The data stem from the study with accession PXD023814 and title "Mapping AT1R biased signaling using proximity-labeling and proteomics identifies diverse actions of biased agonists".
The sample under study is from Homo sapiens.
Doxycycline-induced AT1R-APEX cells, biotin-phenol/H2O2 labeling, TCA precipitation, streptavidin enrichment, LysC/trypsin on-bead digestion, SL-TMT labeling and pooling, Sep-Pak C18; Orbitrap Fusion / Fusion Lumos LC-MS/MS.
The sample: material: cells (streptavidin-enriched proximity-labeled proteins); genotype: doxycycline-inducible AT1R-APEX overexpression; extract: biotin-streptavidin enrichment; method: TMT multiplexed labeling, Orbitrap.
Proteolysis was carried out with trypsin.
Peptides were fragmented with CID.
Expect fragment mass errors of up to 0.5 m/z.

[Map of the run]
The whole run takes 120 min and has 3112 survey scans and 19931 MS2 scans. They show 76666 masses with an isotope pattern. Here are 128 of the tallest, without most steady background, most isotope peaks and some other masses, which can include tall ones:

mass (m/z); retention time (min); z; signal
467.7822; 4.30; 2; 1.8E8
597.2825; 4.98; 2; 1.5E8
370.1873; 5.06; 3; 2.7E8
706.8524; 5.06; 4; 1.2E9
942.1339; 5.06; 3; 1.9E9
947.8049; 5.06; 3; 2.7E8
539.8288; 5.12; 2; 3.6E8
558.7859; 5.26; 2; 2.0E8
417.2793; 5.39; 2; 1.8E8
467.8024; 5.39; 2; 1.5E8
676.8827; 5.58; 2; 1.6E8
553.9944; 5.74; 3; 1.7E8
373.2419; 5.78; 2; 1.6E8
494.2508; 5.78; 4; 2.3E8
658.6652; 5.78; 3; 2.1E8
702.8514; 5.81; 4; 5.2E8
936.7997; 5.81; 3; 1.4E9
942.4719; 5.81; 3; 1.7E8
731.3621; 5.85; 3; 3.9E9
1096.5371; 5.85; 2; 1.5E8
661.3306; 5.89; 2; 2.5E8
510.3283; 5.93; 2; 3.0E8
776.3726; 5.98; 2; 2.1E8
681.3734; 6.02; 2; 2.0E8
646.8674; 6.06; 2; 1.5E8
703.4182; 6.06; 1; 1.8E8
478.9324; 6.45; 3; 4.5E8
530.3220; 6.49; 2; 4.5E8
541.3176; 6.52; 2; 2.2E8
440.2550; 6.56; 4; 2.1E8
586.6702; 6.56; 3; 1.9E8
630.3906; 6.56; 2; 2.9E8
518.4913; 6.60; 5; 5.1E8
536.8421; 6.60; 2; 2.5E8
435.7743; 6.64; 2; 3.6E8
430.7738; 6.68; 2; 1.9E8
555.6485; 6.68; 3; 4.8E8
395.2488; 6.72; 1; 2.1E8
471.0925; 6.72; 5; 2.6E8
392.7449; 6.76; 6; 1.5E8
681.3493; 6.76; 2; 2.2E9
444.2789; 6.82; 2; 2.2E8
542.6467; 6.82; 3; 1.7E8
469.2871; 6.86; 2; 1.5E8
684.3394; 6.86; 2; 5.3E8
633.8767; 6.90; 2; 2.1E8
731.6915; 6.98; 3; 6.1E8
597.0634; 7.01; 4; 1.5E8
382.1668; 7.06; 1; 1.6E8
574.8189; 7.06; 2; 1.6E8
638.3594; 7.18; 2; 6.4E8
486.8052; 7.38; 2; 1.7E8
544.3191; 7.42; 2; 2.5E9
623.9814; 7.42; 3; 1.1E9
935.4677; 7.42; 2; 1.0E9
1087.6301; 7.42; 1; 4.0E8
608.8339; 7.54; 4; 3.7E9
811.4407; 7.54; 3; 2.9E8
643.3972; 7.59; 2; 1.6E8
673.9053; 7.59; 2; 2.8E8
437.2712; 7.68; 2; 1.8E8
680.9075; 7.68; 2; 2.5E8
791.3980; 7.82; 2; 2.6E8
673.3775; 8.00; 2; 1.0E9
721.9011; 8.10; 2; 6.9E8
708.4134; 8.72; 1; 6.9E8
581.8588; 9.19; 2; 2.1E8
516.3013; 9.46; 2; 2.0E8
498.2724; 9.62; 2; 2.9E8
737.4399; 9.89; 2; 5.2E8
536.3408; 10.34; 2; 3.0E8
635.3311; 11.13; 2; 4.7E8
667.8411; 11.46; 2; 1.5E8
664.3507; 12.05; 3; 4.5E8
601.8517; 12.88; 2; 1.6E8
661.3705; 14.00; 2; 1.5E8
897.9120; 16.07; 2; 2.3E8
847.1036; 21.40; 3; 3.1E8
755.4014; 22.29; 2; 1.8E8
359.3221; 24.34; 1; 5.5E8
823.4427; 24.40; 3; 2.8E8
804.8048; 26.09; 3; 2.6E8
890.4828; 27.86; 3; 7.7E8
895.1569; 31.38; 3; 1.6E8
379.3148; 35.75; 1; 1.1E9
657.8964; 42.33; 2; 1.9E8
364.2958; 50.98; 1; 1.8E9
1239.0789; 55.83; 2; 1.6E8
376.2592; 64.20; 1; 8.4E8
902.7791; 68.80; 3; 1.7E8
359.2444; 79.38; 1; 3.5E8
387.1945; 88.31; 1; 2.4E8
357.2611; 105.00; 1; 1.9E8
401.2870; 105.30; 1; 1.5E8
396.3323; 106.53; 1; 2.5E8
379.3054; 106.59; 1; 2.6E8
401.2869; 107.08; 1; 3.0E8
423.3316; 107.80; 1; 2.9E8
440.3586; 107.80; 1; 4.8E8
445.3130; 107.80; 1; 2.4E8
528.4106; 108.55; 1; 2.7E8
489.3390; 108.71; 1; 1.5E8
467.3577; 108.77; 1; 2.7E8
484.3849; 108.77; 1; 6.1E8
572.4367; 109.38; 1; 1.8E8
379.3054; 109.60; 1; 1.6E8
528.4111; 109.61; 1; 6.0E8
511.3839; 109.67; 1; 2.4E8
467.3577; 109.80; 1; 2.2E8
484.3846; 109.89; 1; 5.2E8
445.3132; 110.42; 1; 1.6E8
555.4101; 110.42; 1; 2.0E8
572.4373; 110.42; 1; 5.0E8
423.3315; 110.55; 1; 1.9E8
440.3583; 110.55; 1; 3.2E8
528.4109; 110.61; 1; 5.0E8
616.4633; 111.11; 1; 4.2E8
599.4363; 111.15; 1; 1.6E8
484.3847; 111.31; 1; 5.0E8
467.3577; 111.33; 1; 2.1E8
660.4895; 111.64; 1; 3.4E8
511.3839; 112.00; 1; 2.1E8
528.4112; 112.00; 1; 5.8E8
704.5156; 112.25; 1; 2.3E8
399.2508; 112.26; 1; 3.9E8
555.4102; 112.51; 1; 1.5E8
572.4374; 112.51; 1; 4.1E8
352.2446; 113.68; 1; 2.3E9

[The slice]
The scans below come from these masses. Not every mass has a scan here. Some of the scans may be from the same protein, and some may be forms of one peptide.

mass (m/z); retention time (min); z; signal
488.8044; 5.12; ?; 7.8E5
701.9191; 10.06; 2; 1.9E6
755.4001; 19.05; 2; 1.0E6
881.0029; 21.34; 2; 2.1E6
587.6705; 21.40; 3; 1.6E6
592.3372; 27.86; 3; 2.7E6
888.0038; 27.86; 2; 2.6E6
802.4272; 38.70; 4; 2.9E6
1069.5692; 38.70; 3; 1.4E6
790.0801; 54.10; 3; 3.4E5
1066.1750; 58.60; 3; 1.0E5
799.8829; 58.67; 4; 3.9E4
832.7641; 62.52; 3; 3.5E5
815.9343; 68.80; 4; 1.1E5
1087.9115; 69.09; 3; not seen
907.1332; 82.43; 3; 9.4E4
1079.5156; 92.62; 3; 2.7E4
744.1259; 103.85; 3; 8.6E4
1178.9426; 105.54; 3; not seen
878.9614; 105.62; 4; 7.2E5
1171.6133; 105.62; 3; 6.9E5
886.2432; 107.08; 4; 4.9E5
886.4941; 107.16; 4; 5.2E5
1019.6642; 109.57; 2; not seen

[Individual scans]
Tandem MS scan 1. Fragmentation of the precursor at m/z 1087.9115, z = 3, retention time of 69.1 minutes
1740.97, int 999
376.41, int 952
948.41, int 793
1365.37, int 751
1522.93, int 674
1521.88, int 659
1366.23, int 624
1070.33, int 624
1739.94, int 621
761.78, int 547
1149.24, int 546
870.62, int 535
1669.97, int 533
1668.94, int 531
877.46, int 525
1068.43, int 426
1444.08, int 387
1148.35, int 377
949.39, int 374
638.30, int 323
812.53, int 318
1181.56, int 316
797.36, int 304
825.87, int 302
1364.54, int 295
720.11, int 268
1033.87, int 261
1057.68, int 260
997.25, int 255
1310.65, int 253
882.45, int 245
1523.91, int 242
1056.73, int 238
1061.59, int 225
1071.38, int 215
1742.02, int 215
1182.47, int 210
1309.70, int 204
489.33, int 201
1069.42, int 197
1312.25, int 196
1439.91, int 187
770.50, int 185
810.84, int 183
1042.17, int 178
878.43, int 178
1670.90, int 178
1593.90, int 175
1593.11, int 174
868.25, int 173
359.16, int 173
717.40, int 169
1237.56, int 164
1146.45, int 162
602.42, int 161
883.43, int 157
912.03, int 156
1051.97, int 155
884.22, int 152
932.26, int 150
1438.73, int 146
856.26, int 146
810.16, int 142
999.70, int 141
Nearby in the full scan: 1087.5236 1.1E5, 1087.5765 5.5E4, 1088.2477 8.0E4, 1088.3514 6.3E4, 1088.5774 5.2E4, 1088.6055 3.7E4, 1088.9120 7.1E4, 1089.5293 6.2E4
Match: [TMT6plex]-EPENINAALQETEAPYISIAC[Carbamidomethyl]DLIK[TMT6plex] picked at isotope +1 (98%)
Protein: Reticulon-4 (RTN4, Q9NQC3)
Assignments: 359.16 -> b1 | 376.41 -> y1 | 489.33 -> y2 | 602.42 -> y3 | 717.40 -> y4 | 720.11 -> b11^2+ | 770.50 -> b12^2+ | 797.36 -> y12^2+ | 812.53 -> b5 | 825.87 -> b13-H2O^2+ | 870.62 -> b14^2+ | 877.46 -> y5 | 878.43 -> y5 isotope | 912.03 -> y14^2+ | 948.41 -> y6 | 949.39 -> y6 isotope | 1061.59 -> y7 | 1068.43 -> b8 | 1069.42 -> b8 isotope | 1148.35 -> b19-H2O^2+ or y8 | 1181.56 -> b9 | 1182.47 -> b9 isotope | 1309.70 -> b10 | 1438.73 -> b11 | 1521.88 -> y11 | 1522.93 -> y11 isotope | 1593.11 -> y12 | 1668.94 -> b13 | 1669.97 -> b13 isotope | 1739.94 -> b14

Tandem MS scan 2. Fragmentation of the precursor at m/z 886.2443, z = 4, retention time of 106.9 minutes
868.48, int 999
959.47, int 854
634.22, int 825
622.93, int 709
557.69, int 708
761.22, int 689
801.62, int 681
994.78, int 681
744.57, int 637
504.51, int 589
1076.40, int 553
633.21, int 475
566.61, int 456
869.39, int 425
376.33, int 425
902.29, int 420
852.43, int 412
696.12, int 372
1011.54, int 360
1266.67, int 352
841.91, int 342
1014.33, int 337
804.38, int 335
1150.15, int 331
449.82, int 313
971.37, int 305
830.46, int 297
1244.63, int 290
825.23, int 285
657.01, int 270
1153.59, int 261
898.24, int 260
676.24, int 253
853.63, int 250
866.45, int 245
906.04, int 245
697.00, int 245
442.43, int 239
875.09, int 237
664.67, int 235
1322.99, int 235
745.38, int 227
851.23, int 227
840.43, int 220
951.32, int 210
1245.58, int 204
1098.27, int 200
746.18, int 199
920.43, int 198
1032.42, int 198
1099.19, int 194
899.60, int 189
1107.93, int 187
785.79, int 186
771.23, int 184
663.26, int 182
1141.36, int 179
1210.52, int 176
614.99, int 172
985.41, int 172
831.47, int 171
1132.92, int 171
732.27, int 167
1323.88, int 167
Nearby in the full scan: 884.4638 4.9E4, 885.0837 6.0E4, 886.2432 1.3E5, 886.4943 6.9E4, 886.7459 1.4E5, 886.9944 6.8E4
Match: [TMT6plex]-M[Oxidation]LGSPVDSVLFYAITTLHNLLLHQEGAK[TMT6plex] (99%)
Protein: Catenin beta-1 (CTNNB1, P35222)
Assignments: 376.33 -> y1 | 449.82 -> y6^2+ | 504.51 -> y3 | 633.21 -> y4 | 634.22 -> b4 | 761.22 -> y5 | 801.62 -> y12^2+ | 830.46 -> b6 | 831.47 -> b6 isotope | 898.24 -> y6 | 902.29 -> y14^2+ | 920.43 -> b15^2+ | 959.47 -> y15^2+ | 971.37 -> b16^2+ | 994.78 -> y16^2+ | 1011.54 -> y7 | 1032.42 -> b8 | 1076.40 -> y17^2+ | 1153.59 -> b19^2+ | 1244.63 -> b10 | 1245.58 -> b10 isotope | 1266.67 -> b21^2+ | 1322.99 -> b22^2+

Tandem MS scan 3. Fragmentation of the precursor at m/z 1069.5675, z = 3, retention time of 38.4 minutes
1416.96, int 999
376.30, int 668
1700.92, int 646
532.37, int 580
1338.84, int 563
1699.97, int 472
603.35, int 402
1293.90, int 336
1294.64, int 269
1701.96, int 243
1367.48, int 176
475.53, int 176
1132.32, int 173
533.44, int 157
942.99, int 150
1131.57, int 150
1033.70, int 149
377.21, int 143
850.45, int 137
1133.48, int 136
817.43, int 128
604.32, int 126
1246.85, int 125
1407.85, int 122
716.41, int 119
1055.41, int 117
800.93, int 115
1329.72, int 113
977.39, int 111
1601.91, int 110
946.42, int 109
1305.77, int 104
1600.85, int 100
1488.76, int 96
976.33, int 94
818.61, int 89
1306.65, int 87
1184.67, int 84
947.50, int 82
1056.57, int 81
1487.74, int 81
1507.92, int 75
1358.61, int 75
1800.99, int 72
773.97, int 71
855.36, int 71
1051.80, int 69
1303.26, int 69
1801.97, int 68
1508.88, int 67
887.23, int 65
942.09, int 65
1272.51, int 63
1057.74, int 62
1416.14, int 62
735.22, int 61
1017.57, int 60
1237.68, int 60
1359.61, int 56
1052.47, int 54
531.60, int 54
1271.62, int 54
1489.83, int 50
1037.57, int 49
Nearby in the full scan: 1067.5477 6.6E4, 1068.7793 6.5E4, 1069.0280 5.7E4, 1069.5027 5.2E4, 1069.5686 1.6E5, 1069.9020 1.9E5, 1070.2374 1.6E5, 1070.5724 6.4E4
Match: [TMT6plex]-APQVTESIESSELVTTC[Carbamidomethyl]QAETLAGVK[TMT6plex] (99%)
Protein: A-kinase anchor protein 12 (AKAP12, Q02952)
Assignments: 376.30 -> y1 | 377.21 -> y1 isotope | 475.53 -> y2 | 532.37 -> y3 | 533.44 -> y3 isotope | 603.35 -> y4 | 604.32 -> y4 isotope | 716.41 -> y5 | 800.93 -> b13^2+ | 817.43 -> y6 | 850.45 -> b14^2+ | 855.36 -> b6 | 946.42 -> y7 | 947.50 -> y7 isotope | 1017.57 -> y8 | 1037.57 -> b8-H2O | 1055.41 -> b8 | 1056.57 -> b8 isotope | 1184.67 -> b9 | 1271.62 -> b10 | 1293.90 -> b22-H2O^2+ | 1305.77 -> y10 | 1306.65 -> y10 isotope | 1358.61 -> b11 | 1359.61 -> b11 isotope | 1416.14 -> b25^2+ | 1487.74 -> b12 | 1507.92 -> y12 | 1508.88 -> y12 isotope | 1600.85 -> b13 | 1601.91 -> b13 isotope | 1699.97 -> b14 | 1800.99 -> b15 | 1801.97 -> b15 isotope

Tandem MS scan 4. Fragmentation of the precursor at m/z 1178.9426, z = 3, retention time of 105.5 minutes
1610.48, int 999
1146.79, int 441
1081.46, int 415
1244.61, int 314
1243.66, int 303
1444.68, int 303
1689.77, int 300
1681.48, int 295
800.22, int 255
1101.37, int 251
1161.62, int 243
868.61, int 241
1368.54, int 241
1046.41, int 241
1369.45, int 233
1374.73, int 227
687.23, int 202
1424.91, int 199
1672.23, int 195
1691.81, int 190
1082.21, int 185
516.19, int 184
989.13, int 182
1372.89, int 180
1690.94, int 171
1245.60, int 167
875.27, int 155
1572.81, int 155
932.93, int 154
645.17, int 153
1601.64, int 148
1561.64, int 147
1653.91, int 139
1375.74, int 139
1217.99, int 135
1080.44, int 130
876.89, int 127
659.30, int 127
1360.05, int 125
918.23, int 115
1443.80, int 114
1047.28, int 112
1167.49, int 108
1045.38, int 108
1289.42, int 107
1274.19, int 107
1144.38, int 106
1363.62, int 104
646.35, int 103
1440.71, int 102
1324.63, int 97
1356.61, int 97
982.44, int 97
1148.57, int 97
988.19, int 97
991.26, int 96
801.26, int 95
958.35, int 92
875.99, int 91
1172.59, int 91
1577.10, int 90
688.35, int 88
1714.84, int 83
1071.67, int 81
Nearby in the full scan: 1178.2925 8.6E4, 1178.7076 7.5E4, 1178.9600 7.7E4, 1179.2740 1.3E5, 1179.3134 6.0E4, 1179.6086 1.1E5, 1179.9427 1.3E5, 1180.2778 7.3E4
Match: [TMT6plex]-SPSWISASVTEPLEQVEAEAALLTEEVLER plus a sodium ion in place of a proton (+21.982 Da), site not determined (90%)
Protein: A-kinase anchor protein 12 (AKAP12, Q02952)
Assignments: 516.19 -> y4 | 645.17 -> y5 | 659.30 -> a4 | 687.23 -> b4 | 688.35 -> b4 isotope | 800.22 -> b5 | 801.26 -> b5 isotope | 875.27 -> y7 | 932.93 -> b15^2+ | 958.35 -> b7 | 982.44 -> b16^2+ | 1045.38 -> b8 | 1046.41 -> b17^2+ | 1081.46 -> y19^2+ | 1101.37 -> y9 | 1144.38 -> b9 | 1146.79 -> b19^2+ | 1172.59 -> y10 | 1217.99 -> b21^2+ | 1243.66 -> y11 | 1274.19 -> b22^2+ | 1289.42 -> y23^2+ | 1324.63 -> y24^2+ | 1356.61 -> b11-H2O | 1368.54 -> y25^2+ | 1374.73 -> b11 | 1375.74 -> b11 isotope | 1424.91 -> y26^2+ | 1443.80 -> y13 | 1561.64 -> y28^2+ | 1572.81 -> y14

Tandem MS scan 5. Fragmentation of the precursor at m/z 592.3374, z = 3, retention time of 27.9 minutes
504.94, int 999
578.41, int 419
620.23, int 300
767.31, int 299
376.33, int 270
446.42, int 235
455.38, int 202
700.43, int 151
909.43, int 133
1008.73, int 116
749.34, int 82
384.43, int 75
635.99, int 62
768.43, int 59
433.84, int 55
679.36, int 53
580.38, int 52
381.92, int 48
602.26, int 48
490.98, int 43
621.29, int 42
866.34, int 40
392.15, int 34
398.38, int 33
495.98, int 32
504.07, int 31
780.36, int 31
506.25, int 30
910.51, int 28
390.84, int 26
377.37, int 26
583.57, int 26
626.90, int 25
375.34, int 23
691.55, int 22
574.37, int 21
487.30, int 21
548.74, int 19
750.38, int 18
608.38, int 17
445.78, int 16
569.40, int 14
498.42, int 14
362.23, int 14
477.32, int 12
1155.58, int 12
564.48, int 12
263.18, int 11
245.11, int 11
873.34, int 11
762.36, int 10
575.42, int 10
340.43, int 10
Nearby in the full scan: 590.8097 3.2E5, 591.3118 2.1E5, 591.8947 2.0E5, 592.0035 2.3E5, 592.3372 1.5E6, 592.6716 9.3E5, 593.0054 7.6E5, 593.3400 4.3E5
Match: [TMT6plex]-PAPLATEVFDEK[TMT6plex] (99%)
Protein: A-kinase anchor protein 12 (AKAP12, Q02952)
Assignments: 376.33 -> y1 | 377.37 -> y1 isotope | 390.84 -> b6^2+ | 433.84 -> y5^2+ | 446.42 -> b7-H2O^2+ | 455.38 -> b7^2+ | 487.30 -> y2-H2O | 504.94 -> b8^2+ | 578.41 -> b9^2+ | 602.26 -> y3-H2O | 620.23 -> y3 | 621.29 -> y3 isotope | 626.90 -> b10-H2O^2+ | 635.99 -> b10^2+ | 679.36 -> b5 | 700.43 -> b11^2+ | 749.34 -> y4-H2O | 750.38 -> y4-H2O isotope | 767.31 -> y4 | 768.43 -> y4 isotope | 780.36 -> b6 | 866.34 -> y5 | 909.43 -> b7 | 910.51 -> b7 isotope | 1008.73 -> b8 | 1155.58 -> b9

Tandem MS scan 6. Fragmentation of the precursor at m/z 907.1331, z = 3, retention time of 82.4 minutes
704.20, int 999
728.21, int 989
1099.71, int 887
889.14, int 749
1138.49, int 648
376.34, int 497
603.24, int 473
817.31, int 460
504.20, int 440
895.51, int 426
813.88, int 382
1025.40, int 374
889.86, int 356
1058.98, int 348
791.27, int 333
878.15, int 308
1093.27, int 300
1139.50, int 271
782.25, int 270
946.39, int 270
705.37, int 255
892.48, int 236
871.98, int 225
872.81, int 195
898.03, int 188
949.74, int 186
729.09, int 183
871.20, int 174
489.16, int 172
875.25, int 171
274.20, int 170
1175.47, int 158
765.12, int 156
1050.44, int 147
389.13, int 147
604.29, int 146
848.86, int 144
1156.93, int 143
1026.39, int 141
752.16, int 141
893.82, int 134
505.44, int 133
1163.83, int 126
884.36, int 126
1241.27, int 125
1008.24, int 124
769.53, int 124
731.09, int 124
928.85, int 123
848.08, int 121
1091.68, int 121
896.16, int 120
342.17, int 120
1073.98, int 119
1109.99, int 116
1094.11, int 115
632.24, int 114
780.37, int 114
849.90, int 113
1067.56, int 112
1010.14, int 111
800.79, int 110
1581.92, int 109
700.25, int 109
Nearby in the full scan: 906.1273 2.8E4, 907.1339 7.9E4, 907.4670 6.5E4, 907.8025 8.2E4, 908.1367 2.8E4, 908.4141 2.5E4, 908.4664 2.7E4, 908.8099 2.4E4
Match: [TMT6plex]-LQAWPAELPDEFFELTVDDVR (99%)
Protein: Tether containing UBX domain for GLUT4 (ASPSCR1, Q9BZE9)
Assignments: 389.13 -> y3 | 504.20 -> y4 | 603.24 -> y5 | 604.29 -> y5 isotope | 700.25 -> a4 | 704.20 -> y6 | 705.37 -> y6 isotope | 728.21 -> b4 | 729.09 -> b4 isotope | 782.25 -> y13-H2O^2+ | 791.27 -> y13^2+ | 813.88 -> b12^2+ | 817.31 -> y7 | 848.08 -> y14^2+ | 946.39 -> y8 | 1008.24 -> b15^2+ | 1025.40 -> b7 | 1026.39 -> b7 isotope | 1058.98 -> b16^2+ | 1093.27 -> y9 | 1094.11 -> y9 isotope | 1099.71 -> b17-H2O^2+ | 1138.49 -> b8 | 1139.50 -> b8 isotope | 1156.93 -> b18-H2O^2+

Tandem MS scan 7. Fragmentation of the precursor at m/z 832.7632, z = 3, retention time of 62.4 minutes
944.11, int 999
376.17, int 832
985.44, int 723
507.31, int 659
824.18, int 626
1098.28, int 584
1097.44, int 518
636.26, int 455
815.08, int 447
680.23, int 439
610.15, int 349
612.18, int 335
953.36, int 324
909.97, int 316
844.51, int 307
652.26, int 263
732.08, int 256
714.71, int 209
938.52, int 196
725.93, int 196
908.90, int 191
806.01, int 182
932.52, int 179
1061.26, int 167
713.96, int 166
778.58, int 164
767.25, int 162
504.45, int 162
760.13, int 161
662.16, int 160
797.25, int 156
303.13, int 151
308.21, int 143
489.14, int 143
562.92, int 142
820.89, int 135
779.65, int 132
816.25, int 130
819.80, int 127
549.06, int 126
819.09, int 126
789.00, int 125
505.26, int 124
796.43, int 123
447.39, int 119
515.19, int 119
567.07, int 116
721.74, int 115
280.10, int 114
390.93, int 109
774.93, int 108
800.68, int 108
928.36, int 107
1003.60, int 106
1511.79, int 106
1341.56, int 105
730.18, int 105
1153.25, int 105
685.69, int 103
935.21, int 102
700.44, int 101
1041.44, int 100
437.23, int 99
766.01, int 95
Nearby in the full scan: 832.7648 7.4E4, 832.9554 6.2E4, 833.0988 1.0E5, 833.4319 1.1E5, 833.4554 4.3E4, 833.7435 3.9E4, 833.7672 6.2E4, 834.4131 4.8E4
Match: [Acetyl]-MEPPLPVGAQPLATVEGMEMK[TMT6plex] (99%)
Protein: Inositol polyphosphate 5-phosphatase OCRL (OCRL, Q01968)
Assignments: 303.13 -> b2 | 376.17 -> y1 | 489.14 -> y2-H2O | 507.31 -> y2 | 610.15 -> b5 | 636.26 -> y3 | 713.96 -> b14-H2O^2+ | 767.25 -> y4 | 824.18 -> y5 | 944.11 -> y16^2+ | 953.36 -> y6 | 1061.26 -> b20^2+ | 1097.44 -> y19^2+ | 1153.25 -> y20-H2O^2+ or y8

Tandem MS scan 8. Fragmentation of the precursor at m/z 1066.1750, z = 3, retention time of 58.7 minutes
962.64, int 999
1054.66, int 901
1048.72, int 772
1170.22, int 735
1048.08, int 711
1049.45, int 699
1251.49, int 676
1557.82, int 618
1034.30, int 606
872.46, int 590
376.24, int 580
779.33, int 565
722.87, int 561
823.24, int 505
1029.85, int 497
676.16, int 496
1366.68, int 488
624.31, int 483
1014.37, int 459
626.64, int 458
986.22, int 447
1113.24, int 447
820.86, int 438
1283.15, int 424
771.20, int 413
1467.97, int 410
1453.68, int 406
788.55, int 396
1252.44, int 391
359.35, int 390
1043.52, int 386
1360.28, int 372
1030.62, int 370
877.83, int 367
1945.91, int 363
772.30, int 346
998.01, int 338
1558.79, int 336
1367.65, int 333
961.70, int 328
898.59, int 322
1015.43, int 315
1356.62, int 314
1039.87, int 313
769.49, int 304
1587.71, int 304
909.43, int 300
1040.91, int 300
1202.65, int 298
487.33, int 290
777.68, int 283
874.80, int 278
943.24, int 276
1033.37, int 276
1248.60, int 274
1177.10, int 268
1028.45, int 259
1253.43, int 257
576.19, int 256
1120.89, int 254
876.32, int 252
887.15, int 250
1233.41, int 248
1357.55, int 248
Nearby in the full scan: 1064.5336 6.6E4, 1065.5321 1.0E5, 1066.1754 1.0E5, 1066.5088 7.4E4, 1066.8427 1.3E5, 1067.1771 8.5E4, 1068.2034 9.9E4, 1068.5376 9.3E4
Match: [TMT6plex]-EPPAFGPMC[Carbamidomethyl]DLLWSDPSEDFGNEK[TMT6plex] (90%)
Protein: Serine/threonine-protein phosphatase 2B catalytic subunit beta isoform (PPP3CB, P16298)
Assignments: 376.24 -> y1 | 487.33 -> y2-H2O | 624.31 -> b4 | 676.16 -> y4 | 771.20 -> b5 | 779.33 -> b12^2+ | 820.86 -> y12^2+ | 823.24 -> y5 | 872.46 -> b13^2+ | 1028.45 -> a8 | 1120.89 -> b18-H2O^2+ | 1233.41 -> y9-H2O | 1251.49 -> y9 | 1252.44 -> y9 isotope | 1366.68 -> y10 | 1367.65 -> y10 isotope | 1453.68 -> y11 | 1557.82 -> b12 | 1558.79 -> b12 isotope | 1945.91 -> b15

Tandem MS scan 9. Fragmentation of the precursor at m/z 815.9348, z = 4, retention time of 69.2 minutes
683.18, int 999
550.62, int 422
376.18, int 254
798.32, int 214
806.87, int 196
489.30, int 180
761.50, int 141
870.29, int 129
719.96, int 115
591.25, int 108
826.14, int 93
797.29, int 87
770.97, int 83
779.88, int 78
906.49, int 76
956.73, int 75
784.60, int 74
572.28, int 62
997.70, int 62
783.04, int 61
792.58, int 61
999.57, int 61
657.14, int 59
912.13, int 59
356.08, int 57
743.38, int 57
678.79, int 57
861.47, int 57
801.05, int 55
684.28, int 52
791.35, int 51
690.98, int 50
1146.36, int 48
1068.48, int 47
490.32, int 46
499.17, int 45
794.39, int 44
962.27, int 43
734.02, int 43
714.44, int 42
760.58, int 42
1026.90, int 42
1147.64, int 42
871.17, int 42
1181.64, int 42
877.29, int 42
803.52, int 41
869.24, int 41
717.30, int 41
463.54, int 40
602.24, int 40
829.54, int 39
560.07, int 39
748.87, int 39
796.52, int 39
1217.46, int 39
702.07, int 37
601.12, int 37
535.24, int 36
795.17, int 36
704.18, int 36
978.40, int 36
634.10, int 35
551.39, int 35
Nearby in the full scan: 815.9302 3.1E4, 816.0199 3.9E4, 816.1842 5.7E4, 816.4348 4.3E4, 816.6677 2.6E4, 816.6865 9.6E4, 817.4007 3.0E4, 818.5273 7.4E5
Match: [TMT6plex]-EPENINAALQETEAPYISIAC[Carbamidomethyl]DLIK[TMT6plex] (99%)
Protein: Reticulon-4 (RTN4, Q9NQC3)
Assignments: 376.18 -> y1 | 489.30 -> y2 | 490.32 -> y2 isotope | 591.25 -> b9^2+ | 717.30 -> y4 | 719.96 -> b11^2+ | 761.50 -> b12-H2O^2+ or y11^2+ | 794.39 -> b5-H2O | 797.29 -> y12^2+ | 826.14 -> b13-H2O^2+ | 870.29 -> b14^2+ | 912.13 -> y14^2+ | 1068.48 -> b8 | 1181.64 -> b9

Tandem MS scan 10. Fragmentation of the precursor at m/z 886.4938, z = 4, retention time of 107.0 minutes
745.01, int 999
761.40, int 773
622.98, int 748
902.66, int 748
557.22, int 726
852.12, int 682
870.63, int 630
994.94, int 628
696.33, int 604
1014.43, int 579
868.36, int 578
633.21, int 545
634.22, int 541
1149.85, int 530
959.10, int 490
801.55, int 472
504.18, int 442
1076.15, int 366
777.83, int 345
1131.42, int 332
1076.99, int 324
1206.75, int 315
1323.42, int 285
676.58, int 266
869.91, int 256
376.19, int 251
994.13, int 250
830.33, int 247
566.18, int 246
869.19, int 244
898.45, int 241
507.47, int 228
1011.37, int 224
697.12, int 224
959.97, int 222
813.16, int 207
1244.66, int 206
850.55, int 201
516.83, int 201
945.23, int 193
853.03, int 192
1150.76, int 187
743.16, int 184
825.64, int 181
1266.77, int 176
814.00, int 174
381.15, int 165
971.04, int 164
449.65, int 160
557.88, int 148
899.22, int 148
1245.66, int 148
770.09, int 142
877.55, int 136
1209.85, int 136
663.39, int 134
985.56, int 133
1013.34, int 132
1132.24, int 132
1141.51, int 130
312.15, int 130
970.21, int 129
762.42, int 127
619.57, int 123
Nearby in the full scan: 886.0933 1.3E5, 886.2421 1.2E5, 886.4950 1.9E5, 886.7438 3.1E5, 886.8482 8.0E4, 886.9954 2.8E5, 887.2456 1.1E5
Match: [TMT6plex]-M[Oxidation]LGSPVDSVLFYAITTLHNLLLHQEGAK[TMT6plex] picked at isotope +1 (90%)
Protein: Catenin beta-1 (CTNNB1, P35222)
Assignments: 376.19 -> y1 | 381.15 -> y5^2+ | 449.65 -> y6^2+ | 504.18 -> y3 | 516.83 -> b8^2+ | 633.21 -> y4 | 663.39 -> y16^3+ | 745.01 -> y11^2+ | 761.40 -> y5 | 762.42 -> y5 isotope | 801.55 -> y12^2+ | 830.33 -> b6 | 852.12 -> y13^2+ | 869.91 -> b14^2+ | 898.45 -> y6 | 902.66 -> y14^2+ | 945.23 -> b7 | 959.10 -> y15^2+ | 971.04 -> b16^2+ | 985.56 -> y16-H2O^2+ | 994.94 -> y16^2+ | 1011.37 -> y7 | 1014.43 -> b8-H2O | 1076.15 -> y17^2+ | 1131.42 -> b9 | 1132.24 -> b9 isotope | 1149.85 -> y18^2+ | 1209.85 -> b20^2+ | 1244.66 -> b10 | 1245.66 -> b10 isotope

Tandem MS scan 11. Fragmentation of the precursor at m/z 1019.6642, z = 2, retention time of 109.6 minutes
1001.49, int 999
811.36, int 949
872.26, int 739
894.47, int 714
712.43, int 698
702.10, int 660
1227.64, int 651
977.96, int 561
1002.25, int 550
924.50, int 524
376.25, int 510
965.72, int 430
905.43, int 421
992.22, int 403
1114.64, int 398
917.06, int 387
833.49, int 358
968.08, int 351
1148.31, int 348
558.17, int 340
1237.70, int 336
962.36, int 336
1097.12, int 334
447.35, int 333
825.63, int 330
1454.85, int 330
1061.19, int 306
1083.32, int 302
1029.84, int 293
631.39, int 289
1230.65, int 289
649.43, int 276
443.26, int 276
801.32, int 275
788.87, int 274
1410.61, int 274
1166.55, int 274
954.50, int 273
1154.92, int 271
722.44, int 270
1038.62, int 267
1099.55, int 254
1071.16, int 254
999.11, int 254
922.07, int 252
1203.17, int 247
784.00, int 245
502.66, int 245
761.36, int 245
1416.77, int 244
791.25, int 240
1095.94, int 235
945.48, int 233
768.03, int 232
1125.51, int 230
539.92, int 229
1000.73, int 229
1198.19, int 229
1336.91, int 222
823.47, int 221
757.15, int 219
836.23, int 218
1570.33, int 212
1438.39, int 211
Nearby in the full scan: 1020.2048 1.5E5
Match: [TMT6plex]-AGIIQVLLEAVAIAAK[TMT6plex] (90%)
Protein: Protein EFR3 homolog A (EFR3A, Q14156)
Assignments: 376.25 -> y1 | 443.26 -> a3 | 447.35 -> y2 | 558.17 -> y9^2+ | 631.39 -> y4 | 702.10 -> y5 | 712.43 -> b5 | 801.32 -> y6 | 811.36 -> b6 | 872.26 -> y7 | 924.50 -> b7 | 1001.49 -> y8 | 1114.64 -> y9 | 1166.55 -> b9 | 1227.64 -> y10 | 1237.70 -> b10 | 1336.91 -> b11 | 1454.85 -> y12

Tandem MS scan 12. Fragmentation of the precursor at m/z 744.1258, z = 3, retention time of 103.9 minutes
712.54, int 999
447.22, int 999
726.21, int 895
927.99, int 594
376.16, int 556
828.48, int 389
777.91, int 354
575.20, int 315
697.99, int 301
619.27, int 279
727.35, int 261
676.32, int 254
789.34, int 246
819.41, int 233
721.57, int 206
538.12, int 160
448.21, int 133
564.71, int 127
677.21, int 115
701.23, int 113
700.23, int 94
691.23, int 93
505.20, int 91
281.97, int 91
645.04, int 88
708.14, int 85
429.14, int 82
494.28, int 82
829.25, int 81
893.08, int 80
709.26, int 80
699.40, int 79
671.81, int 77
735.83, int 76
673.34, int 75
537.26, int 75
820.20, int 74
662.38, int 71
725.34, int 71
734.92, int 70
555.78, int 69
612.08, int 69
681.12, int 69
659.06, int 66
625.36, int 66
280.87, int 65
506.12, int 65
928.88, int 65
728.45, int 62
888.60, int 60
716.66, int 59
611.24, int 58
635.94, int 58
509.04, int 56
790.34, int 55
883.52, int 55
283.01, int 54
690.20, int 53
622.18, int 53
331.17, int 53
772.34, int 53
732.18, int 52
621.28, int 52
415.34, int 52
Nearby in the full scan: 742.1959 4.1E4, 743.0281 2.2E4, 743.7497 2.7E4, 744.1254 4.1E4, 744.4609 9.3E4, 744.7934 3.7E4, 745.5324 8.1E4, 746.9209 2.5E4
Match: [TMT6plex]-LAVNVMGTLLTVLTQAK[TMT6plex] (99%)
Protein: Integrator complex subunit 2 (INTS2, Q9H0H0)
Assignments: 376.16 -> y1 | 429.14 -> y2-H2O or b6^2+ | 447.22 -> y2 | 448.21 -> y2 isotope | 564.71 -> b9^2+ | 575.20 -> y3 | 621.28 -> b10^2+ | 671.81 -> b11^2+ | 676.32 -> y4 | 677.21 -> y4 isotope | 712.54 -> b12-H2O^2+ | 721.57 -> b12^2+ | 726.21 -> b5 | 727.35 -> b5 isotope | 772.34 -> y5-NH3 | 777.91 -> b13^2+ | 789.34 -> y5 | 790.34 -> y5 isotope | 819.41 -> b14-H2O^2+ | 828.48 -> b14^2+ | 927.99 -> b16^2+

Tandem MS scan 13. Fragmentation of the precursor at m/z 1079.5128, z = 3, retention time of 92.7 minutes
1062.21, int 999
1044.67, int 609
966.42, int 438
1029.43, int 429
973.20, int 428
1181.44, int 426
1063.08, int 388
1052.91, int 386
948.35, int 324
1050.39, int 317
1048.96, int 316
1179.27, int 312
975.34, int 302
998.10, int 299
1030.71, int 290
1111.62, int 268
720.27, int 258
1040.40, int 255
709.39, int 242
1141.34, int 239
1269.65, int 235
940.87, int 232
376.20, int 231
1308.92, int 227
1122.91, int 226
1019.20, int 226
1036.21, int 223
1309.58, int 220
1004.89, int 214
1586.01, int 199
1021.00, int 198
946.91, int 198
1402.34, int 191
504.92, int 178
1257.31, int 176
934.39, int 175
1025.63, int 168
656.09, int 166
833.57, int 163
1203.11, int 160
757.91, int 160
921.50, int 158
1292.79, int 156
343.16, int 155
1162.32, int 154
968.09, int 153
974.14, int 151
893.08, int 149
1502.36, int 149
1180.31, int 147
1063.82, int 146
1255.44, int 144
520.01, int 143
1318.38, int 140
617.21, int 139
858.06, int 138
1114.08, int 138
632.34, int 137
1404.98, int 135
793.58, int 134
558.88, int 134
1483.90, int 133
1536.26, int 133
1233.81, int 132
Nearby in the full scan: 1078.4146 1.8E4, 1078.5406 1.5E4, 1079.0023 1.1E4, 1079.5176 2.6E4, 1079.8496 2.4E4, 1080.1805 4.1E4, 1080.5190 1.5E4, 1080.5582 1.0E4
Match: [TMT6plex]-LPESENLQEFWDNLIGGVDMVTDDDR (90%)
Protein: Fatty acid synthase (FASN, P49327)
Assignments: 343.16 -> b1 | 720.27 -> y6 | 948.35 -> y8-H2O | 966.42 -> y8 | 973.20 -> b14^2+ | 1029.43 -> b15^2+ | 1048.96 -> y18^2+ | 1269.65 -> b9 | 1308.92 -> b21^2+

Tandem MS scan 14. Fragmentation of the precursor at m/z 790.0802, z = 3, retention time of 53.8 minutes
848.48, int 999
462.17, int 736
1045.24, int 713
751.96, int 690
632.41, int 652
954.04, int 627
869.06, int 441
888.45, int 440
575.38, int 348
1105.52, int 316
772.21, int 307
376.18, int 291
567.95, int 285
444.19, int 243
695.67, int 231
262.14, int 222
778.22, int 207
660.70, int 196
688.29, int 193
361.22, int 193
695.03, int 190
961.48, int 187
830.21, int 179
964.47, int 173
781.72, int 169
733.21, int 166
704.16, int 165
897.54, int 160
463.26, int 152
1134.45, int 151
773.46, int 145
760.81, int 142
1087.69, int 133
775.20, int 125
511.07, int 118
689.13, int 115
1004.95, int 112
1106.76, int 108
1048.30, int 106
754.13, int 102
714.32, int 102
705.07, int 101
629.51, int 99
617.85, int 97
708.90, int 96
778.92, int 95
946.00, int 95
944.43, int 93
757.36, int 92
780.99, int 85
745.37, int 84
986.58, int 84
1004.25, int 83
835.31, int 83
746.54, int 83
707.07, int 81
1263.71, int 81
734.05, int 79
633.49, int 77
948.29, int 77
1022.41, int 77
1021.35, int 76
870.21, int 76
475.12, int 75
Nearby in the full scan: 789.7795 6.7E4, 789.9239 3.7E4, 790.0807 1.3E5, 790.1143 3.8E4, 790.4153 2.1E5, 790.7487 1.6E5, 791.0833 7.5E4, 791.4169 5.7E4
Match: [TMT6plex]-DVPFFEGLEGSIDTGITVSR (99%)
Protein: A-kinase anchor protein 12 (AKAP12, Q02952)
Assignments: 262.14 -> y2 | 361.22 -> y3 | 444.19 -> b2 | 462.17 -> y4 | 463.26 -> y4 isotope | 575.38 -> y5 | 617.85 -> y12^2+ | 632.41 -> y6 | 633.49 -> y6 isotope | 660.70 -> b10^2+ | 688.29 -> b4 | 751.96 -> b12-H2O^2+ | 760.81 -> b12^2+ | 835.31 -> b5 | 848.48 -> y8 | 869.06 -> b14^2+ | 888.45 -> b15-H2O^2+ | 897.54 -> b15^2+ | 944.43 -> y9-NH3 | 954.04 -> b16^2+ | 961.48 -> y9 | 964.47 -> b6 | 1004.95 -> b17^2+ | 1021.35 -> b7 | 1045.24 -> b18-H2O^2+ | 1105.52 -> y11 | 1134.45 -> b8 | 1263.71 -> b9

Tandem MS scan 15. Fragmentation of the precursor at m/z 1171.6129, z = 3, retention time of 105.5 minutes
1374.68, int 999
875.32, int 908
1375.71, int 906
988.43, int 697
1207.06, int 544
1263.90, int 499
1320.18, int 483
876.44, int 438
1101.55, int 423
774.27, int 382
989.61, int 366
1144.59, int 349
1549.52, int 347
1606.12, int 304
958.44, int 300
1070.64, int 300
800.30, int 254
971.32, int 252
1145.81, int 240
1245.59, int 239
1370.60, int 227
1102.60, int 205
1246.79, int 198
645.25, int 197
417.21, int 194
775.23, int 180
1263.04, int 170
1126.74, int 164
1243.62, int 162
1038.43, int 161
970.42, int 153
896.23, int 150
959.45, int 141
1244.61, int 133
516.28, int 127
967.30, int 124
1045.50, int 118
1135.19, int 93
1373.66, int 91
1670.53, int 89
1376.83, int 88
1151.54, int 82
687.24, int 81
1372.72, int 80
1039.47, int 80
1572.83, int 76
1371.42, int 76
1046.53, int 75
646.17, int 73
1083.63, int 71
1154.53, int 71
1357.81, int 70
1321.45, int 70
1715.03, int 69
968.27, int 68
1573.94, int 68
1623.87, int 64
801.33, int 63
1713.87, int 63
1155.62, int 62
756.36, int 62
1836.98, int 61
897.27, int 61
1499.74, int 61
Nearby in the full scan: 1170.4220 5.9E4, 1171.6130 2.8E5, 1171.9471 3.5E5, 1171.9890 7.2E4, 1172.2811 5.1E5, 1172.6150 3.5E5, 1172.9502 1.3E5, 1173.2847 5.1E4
Compared with scan 4, this peptide measures about 21.99 Da lighter. Recurring here: scan 4's b9, b11, y4, y5, y7, y9, y11 and y14. Moved by the same mass, divided by the ion's charge: that scan's b21^2+ to 1207.06, b22^2+ to 1263.04.
Match: [TMT6plex]-SPSWISASVTEPLEQVEAEAALLTEEVLER (99%)
Protein: A-kinase anchor protein 12 (AKAP12, Q02952)
Assignments: 417.21 -> y3 | 516.28 -> y4 | 645.25 -> y5 | 646.17 -> y5 isotope | 687.24 -> b4 | 756.36 -> y6-H2O | 774.27 -> y6 | 775.23 -> y6 isotope | 800.30 -> b5 | 801.33 -> b5 isotope | 875.32 -> y7 | 876.44 -> y7 isotope | 958.44 -> b7 | 959.45 -> b7 isotope | 970.42 -> y8-H2O | 971.32 -> b16^2+ or y8-NH3 | 988.43 -> y8 | 989.61 -> y8 isotope | 1045.50 -> b8 | 1046.53 -> b8 isotope | 1083.63 -> y9-H2O | 1101.55 -> y9 | 1102.60 -> y9 isotope | 1126.74 -> b19-H2O^2+ | 1144.59 -> b9 | 1154.53 -> y10-H2O | 1207.06 -> b21^2+ | 1243.62 -> y11 | 1244.61 -> y11 isotope | 1245.59 -> b10 | 1246.79 -> b10 isotope | 1263.04 -> b22^2+ | 1320.18 -> b23^2+ | 1370.60 -> b24^2+ | 1372.72 -> y12 | 1374.68 -> b11 | 1375.71 -> b11 isotope | 1499.74 -> b26^2+ | 1572.83 -> y14 | 1573.94 -> y14 isotope | 1713.87 -> b14 | 1715.03 -> b14 isotope

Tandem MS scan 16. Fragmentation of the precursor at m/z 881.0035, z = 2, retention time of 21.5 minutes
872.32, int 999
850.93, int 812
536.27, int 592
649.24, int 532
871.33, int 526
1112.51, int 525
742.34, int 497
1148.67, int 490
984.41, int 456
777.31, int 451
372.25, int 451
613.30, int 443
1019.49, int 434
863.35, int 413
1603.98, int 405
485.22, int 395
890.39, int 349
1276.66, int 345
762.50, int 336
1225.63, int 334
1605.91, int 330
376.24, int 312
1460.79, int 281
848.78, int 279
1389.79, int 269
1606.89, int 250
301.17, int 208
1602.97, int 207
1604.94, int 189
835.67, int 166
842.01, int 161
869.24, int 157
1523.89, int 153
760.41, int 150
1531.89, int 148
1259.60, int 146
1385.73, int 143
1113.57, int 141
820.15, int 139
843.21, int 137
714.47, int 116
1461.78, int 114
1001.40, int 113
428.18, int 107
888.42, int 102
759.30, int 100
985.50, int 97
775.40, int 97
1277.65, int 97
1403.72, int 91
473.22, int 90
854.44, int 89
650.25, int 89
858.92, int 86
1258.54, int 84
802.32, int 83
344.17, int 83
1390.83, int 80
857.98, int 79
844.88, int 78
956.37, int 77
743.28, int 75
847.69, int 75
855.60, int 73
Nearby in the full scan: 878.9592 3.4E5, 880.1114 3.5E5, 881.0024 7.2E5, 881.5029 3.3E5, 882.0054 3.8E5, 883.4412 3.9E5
Match: [TMT6plex]-AALQEELQLC[Carbamidomethyl]K[TMT6plex] (99%)
Protein: Fatty acid synthase (FASN, P49327)
Assignments: 301.17 -> b1 | 344.17 -> a2 | 372.25 -> b2 | 376.24 -> y1 | 485.22 -> b3 | 536.27 -> y2 | 613.30 -> b4 | 649.24 -> y3 | 650.25 -> y3 isotope | 742.34 -> b5 | 743.28 -> b5 isotope | 759.30 -> y4-H2O | 760.41 -> y4-NH3 | 777.31 -> y4 | 854.44 -> b6-NH3 | 871.33 -> b6 | 872.32 -> precursor-H2O^2+ | 890.39 -> y5 | 956.37 -> a7 | 984.41 -> b7 | 985.50 -> b7 isotope | 1001.40 -> y6-H2O | 1019.49 -> y6 | 1112.51 -> b8 | 1113.57 -> b8 isotope | 1148.67 -> y7 | 1225.63 -> b9 | 1258.54 -> y8-H2O | 1259.60 -> y8-NH3 | 1276.66 -> y8 | 1277.65 -> y8 isotope | 1385.73 -> b10 | 1389.79 -> y9 | 1390.83 -> y9 isotope | 1460.79 -> y10 | 1461.78 -> y10 isotope

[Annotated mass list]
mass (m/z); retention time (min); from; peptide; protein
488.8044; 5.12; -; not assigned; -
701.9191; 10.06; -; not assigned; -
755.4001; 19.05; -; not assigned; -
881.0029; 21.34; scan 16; [TMT6plex]-AALQEELQLC[Carbamidomethyl]K[TMT6plex]; FASN
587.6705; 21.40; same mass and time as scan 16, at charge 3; [TMT6plex]-AALQEELQLC[Carbamidomethyl]K[TMT6plex]; FASN
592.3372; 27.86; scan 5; [TMT6plex]-PAPLATEVFDEK[TMT6plex]; AKAP12
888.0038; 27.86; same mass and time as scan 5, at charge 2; [TMT6plex]-PAPLATEVFDEK[TMT6plex]; AKAP12
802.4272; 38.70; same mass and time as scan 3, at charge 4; [TMT6plex]-APQVTESIESSELVTTC[Carbamidomethyl]QAETLAGVK[TMT6plex]; AKAP12
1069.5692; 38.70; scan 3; [TMT6plex]-APQVTESIESSELVTTC[Carbamidomethyl]QAETLAGVK[TMT6plex]; AKAP12
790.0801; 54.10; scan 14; [TMT6plex]-DVPFFEGLEGSIDTGITVSR; AKAP12
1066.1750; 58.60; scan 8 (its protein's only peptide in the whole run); [TMT6plex]-EPPAFGPMC[Carbamidomethyl]DLLWSDPSEDFGNEK[TMT6plex]; PPP3CB (rests on one peptide)
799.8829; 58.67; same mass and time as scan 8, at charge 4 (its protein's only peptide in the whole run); [TMT6plex]-EPPAFGPMC[Carbamidomethyl]DLLWSDPSEDFGNEK[TMT6plex]; PPP3CB (rests on one peptide)
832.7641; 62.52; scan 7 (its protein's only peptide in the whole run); [Acetyl]-MEPPLPVGAQPLATVEGMEMK[TMT6plex]; OCRL (rests on one peptide)
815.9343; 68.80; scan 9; [TMT6plex]-EPENINAALQETEAPYISIAC[Carbamidomethyl]DLIK[TMT6plex]; RTN4
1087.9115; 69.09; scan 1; [TMT6plex]-EPENINAALQETEAPYISIAC[Carbamidomethyl]DLIK[TMT6plex] picked at isotope +1; RTN4
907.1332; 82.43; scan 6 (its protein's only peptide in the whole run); [TMT6plex]-LQAWPAELPDEFFELTVDDVR; ASPSCR1 (rests on one peptide)
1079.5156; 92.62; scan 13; [TMT6plex]-LPESENLQEFWDNLIGGVDMVTDDDR; FASN
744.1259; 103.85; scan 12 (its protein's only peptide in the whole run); [TMT6plex]-LAVNVMGTLLTVLTQAK[TMT6plex]; INTS2 (rests on one peptide)
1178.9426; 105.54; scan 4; [TMT6plex]-SPSWISASVTEPLEQVEAEAALLTEEVLER, carrying a sodium ion in place of a proton (+21.982 Da) at an undetermined site; AKAP12
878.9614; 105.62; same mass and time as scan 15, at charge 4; [TMT6plex]-SPSWISASVTEPLEQVEAEAALLTEEVLER; AKAP12
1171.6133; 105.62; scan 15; [TMT6plex]-SPSWISASVTEPLEQVEAEAALLTEEVLER; AKAP12
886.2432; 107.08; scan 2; [TMT6plex]-M[Oxidation]LGSPVDSVLFYAITTLHNLLLHQEGAK[TMT6plex]; CTNNB1
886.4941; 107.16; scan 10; [TMT6plex]-M[Oxidation]LGSPVDSVLFYAITTLHNLLLHQEGAK[TMT6plex] picked at isotope +1; CTNNB1
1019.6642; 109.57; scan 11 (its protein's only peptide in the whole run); [TMT6plex]-AGIIQVLLEAVAIAAK[TMT6plex]; EFR3A (rests on one peptide)

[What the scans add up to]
- Scans 3, 4, 5, 14 and 15: 4 peptides of A-kinase anchor protein 12 (AKAP12, Q02952). These scans cover residues 396-407, 910-939, 1123-1148 and 1277-1296 of its 1782 residues.
- Scans 13 and 16: 2 peptides of Fatty acid synthase (FASN, P49327). These scans cover residues 13-38 and 1132-1142 of its 2511 residues.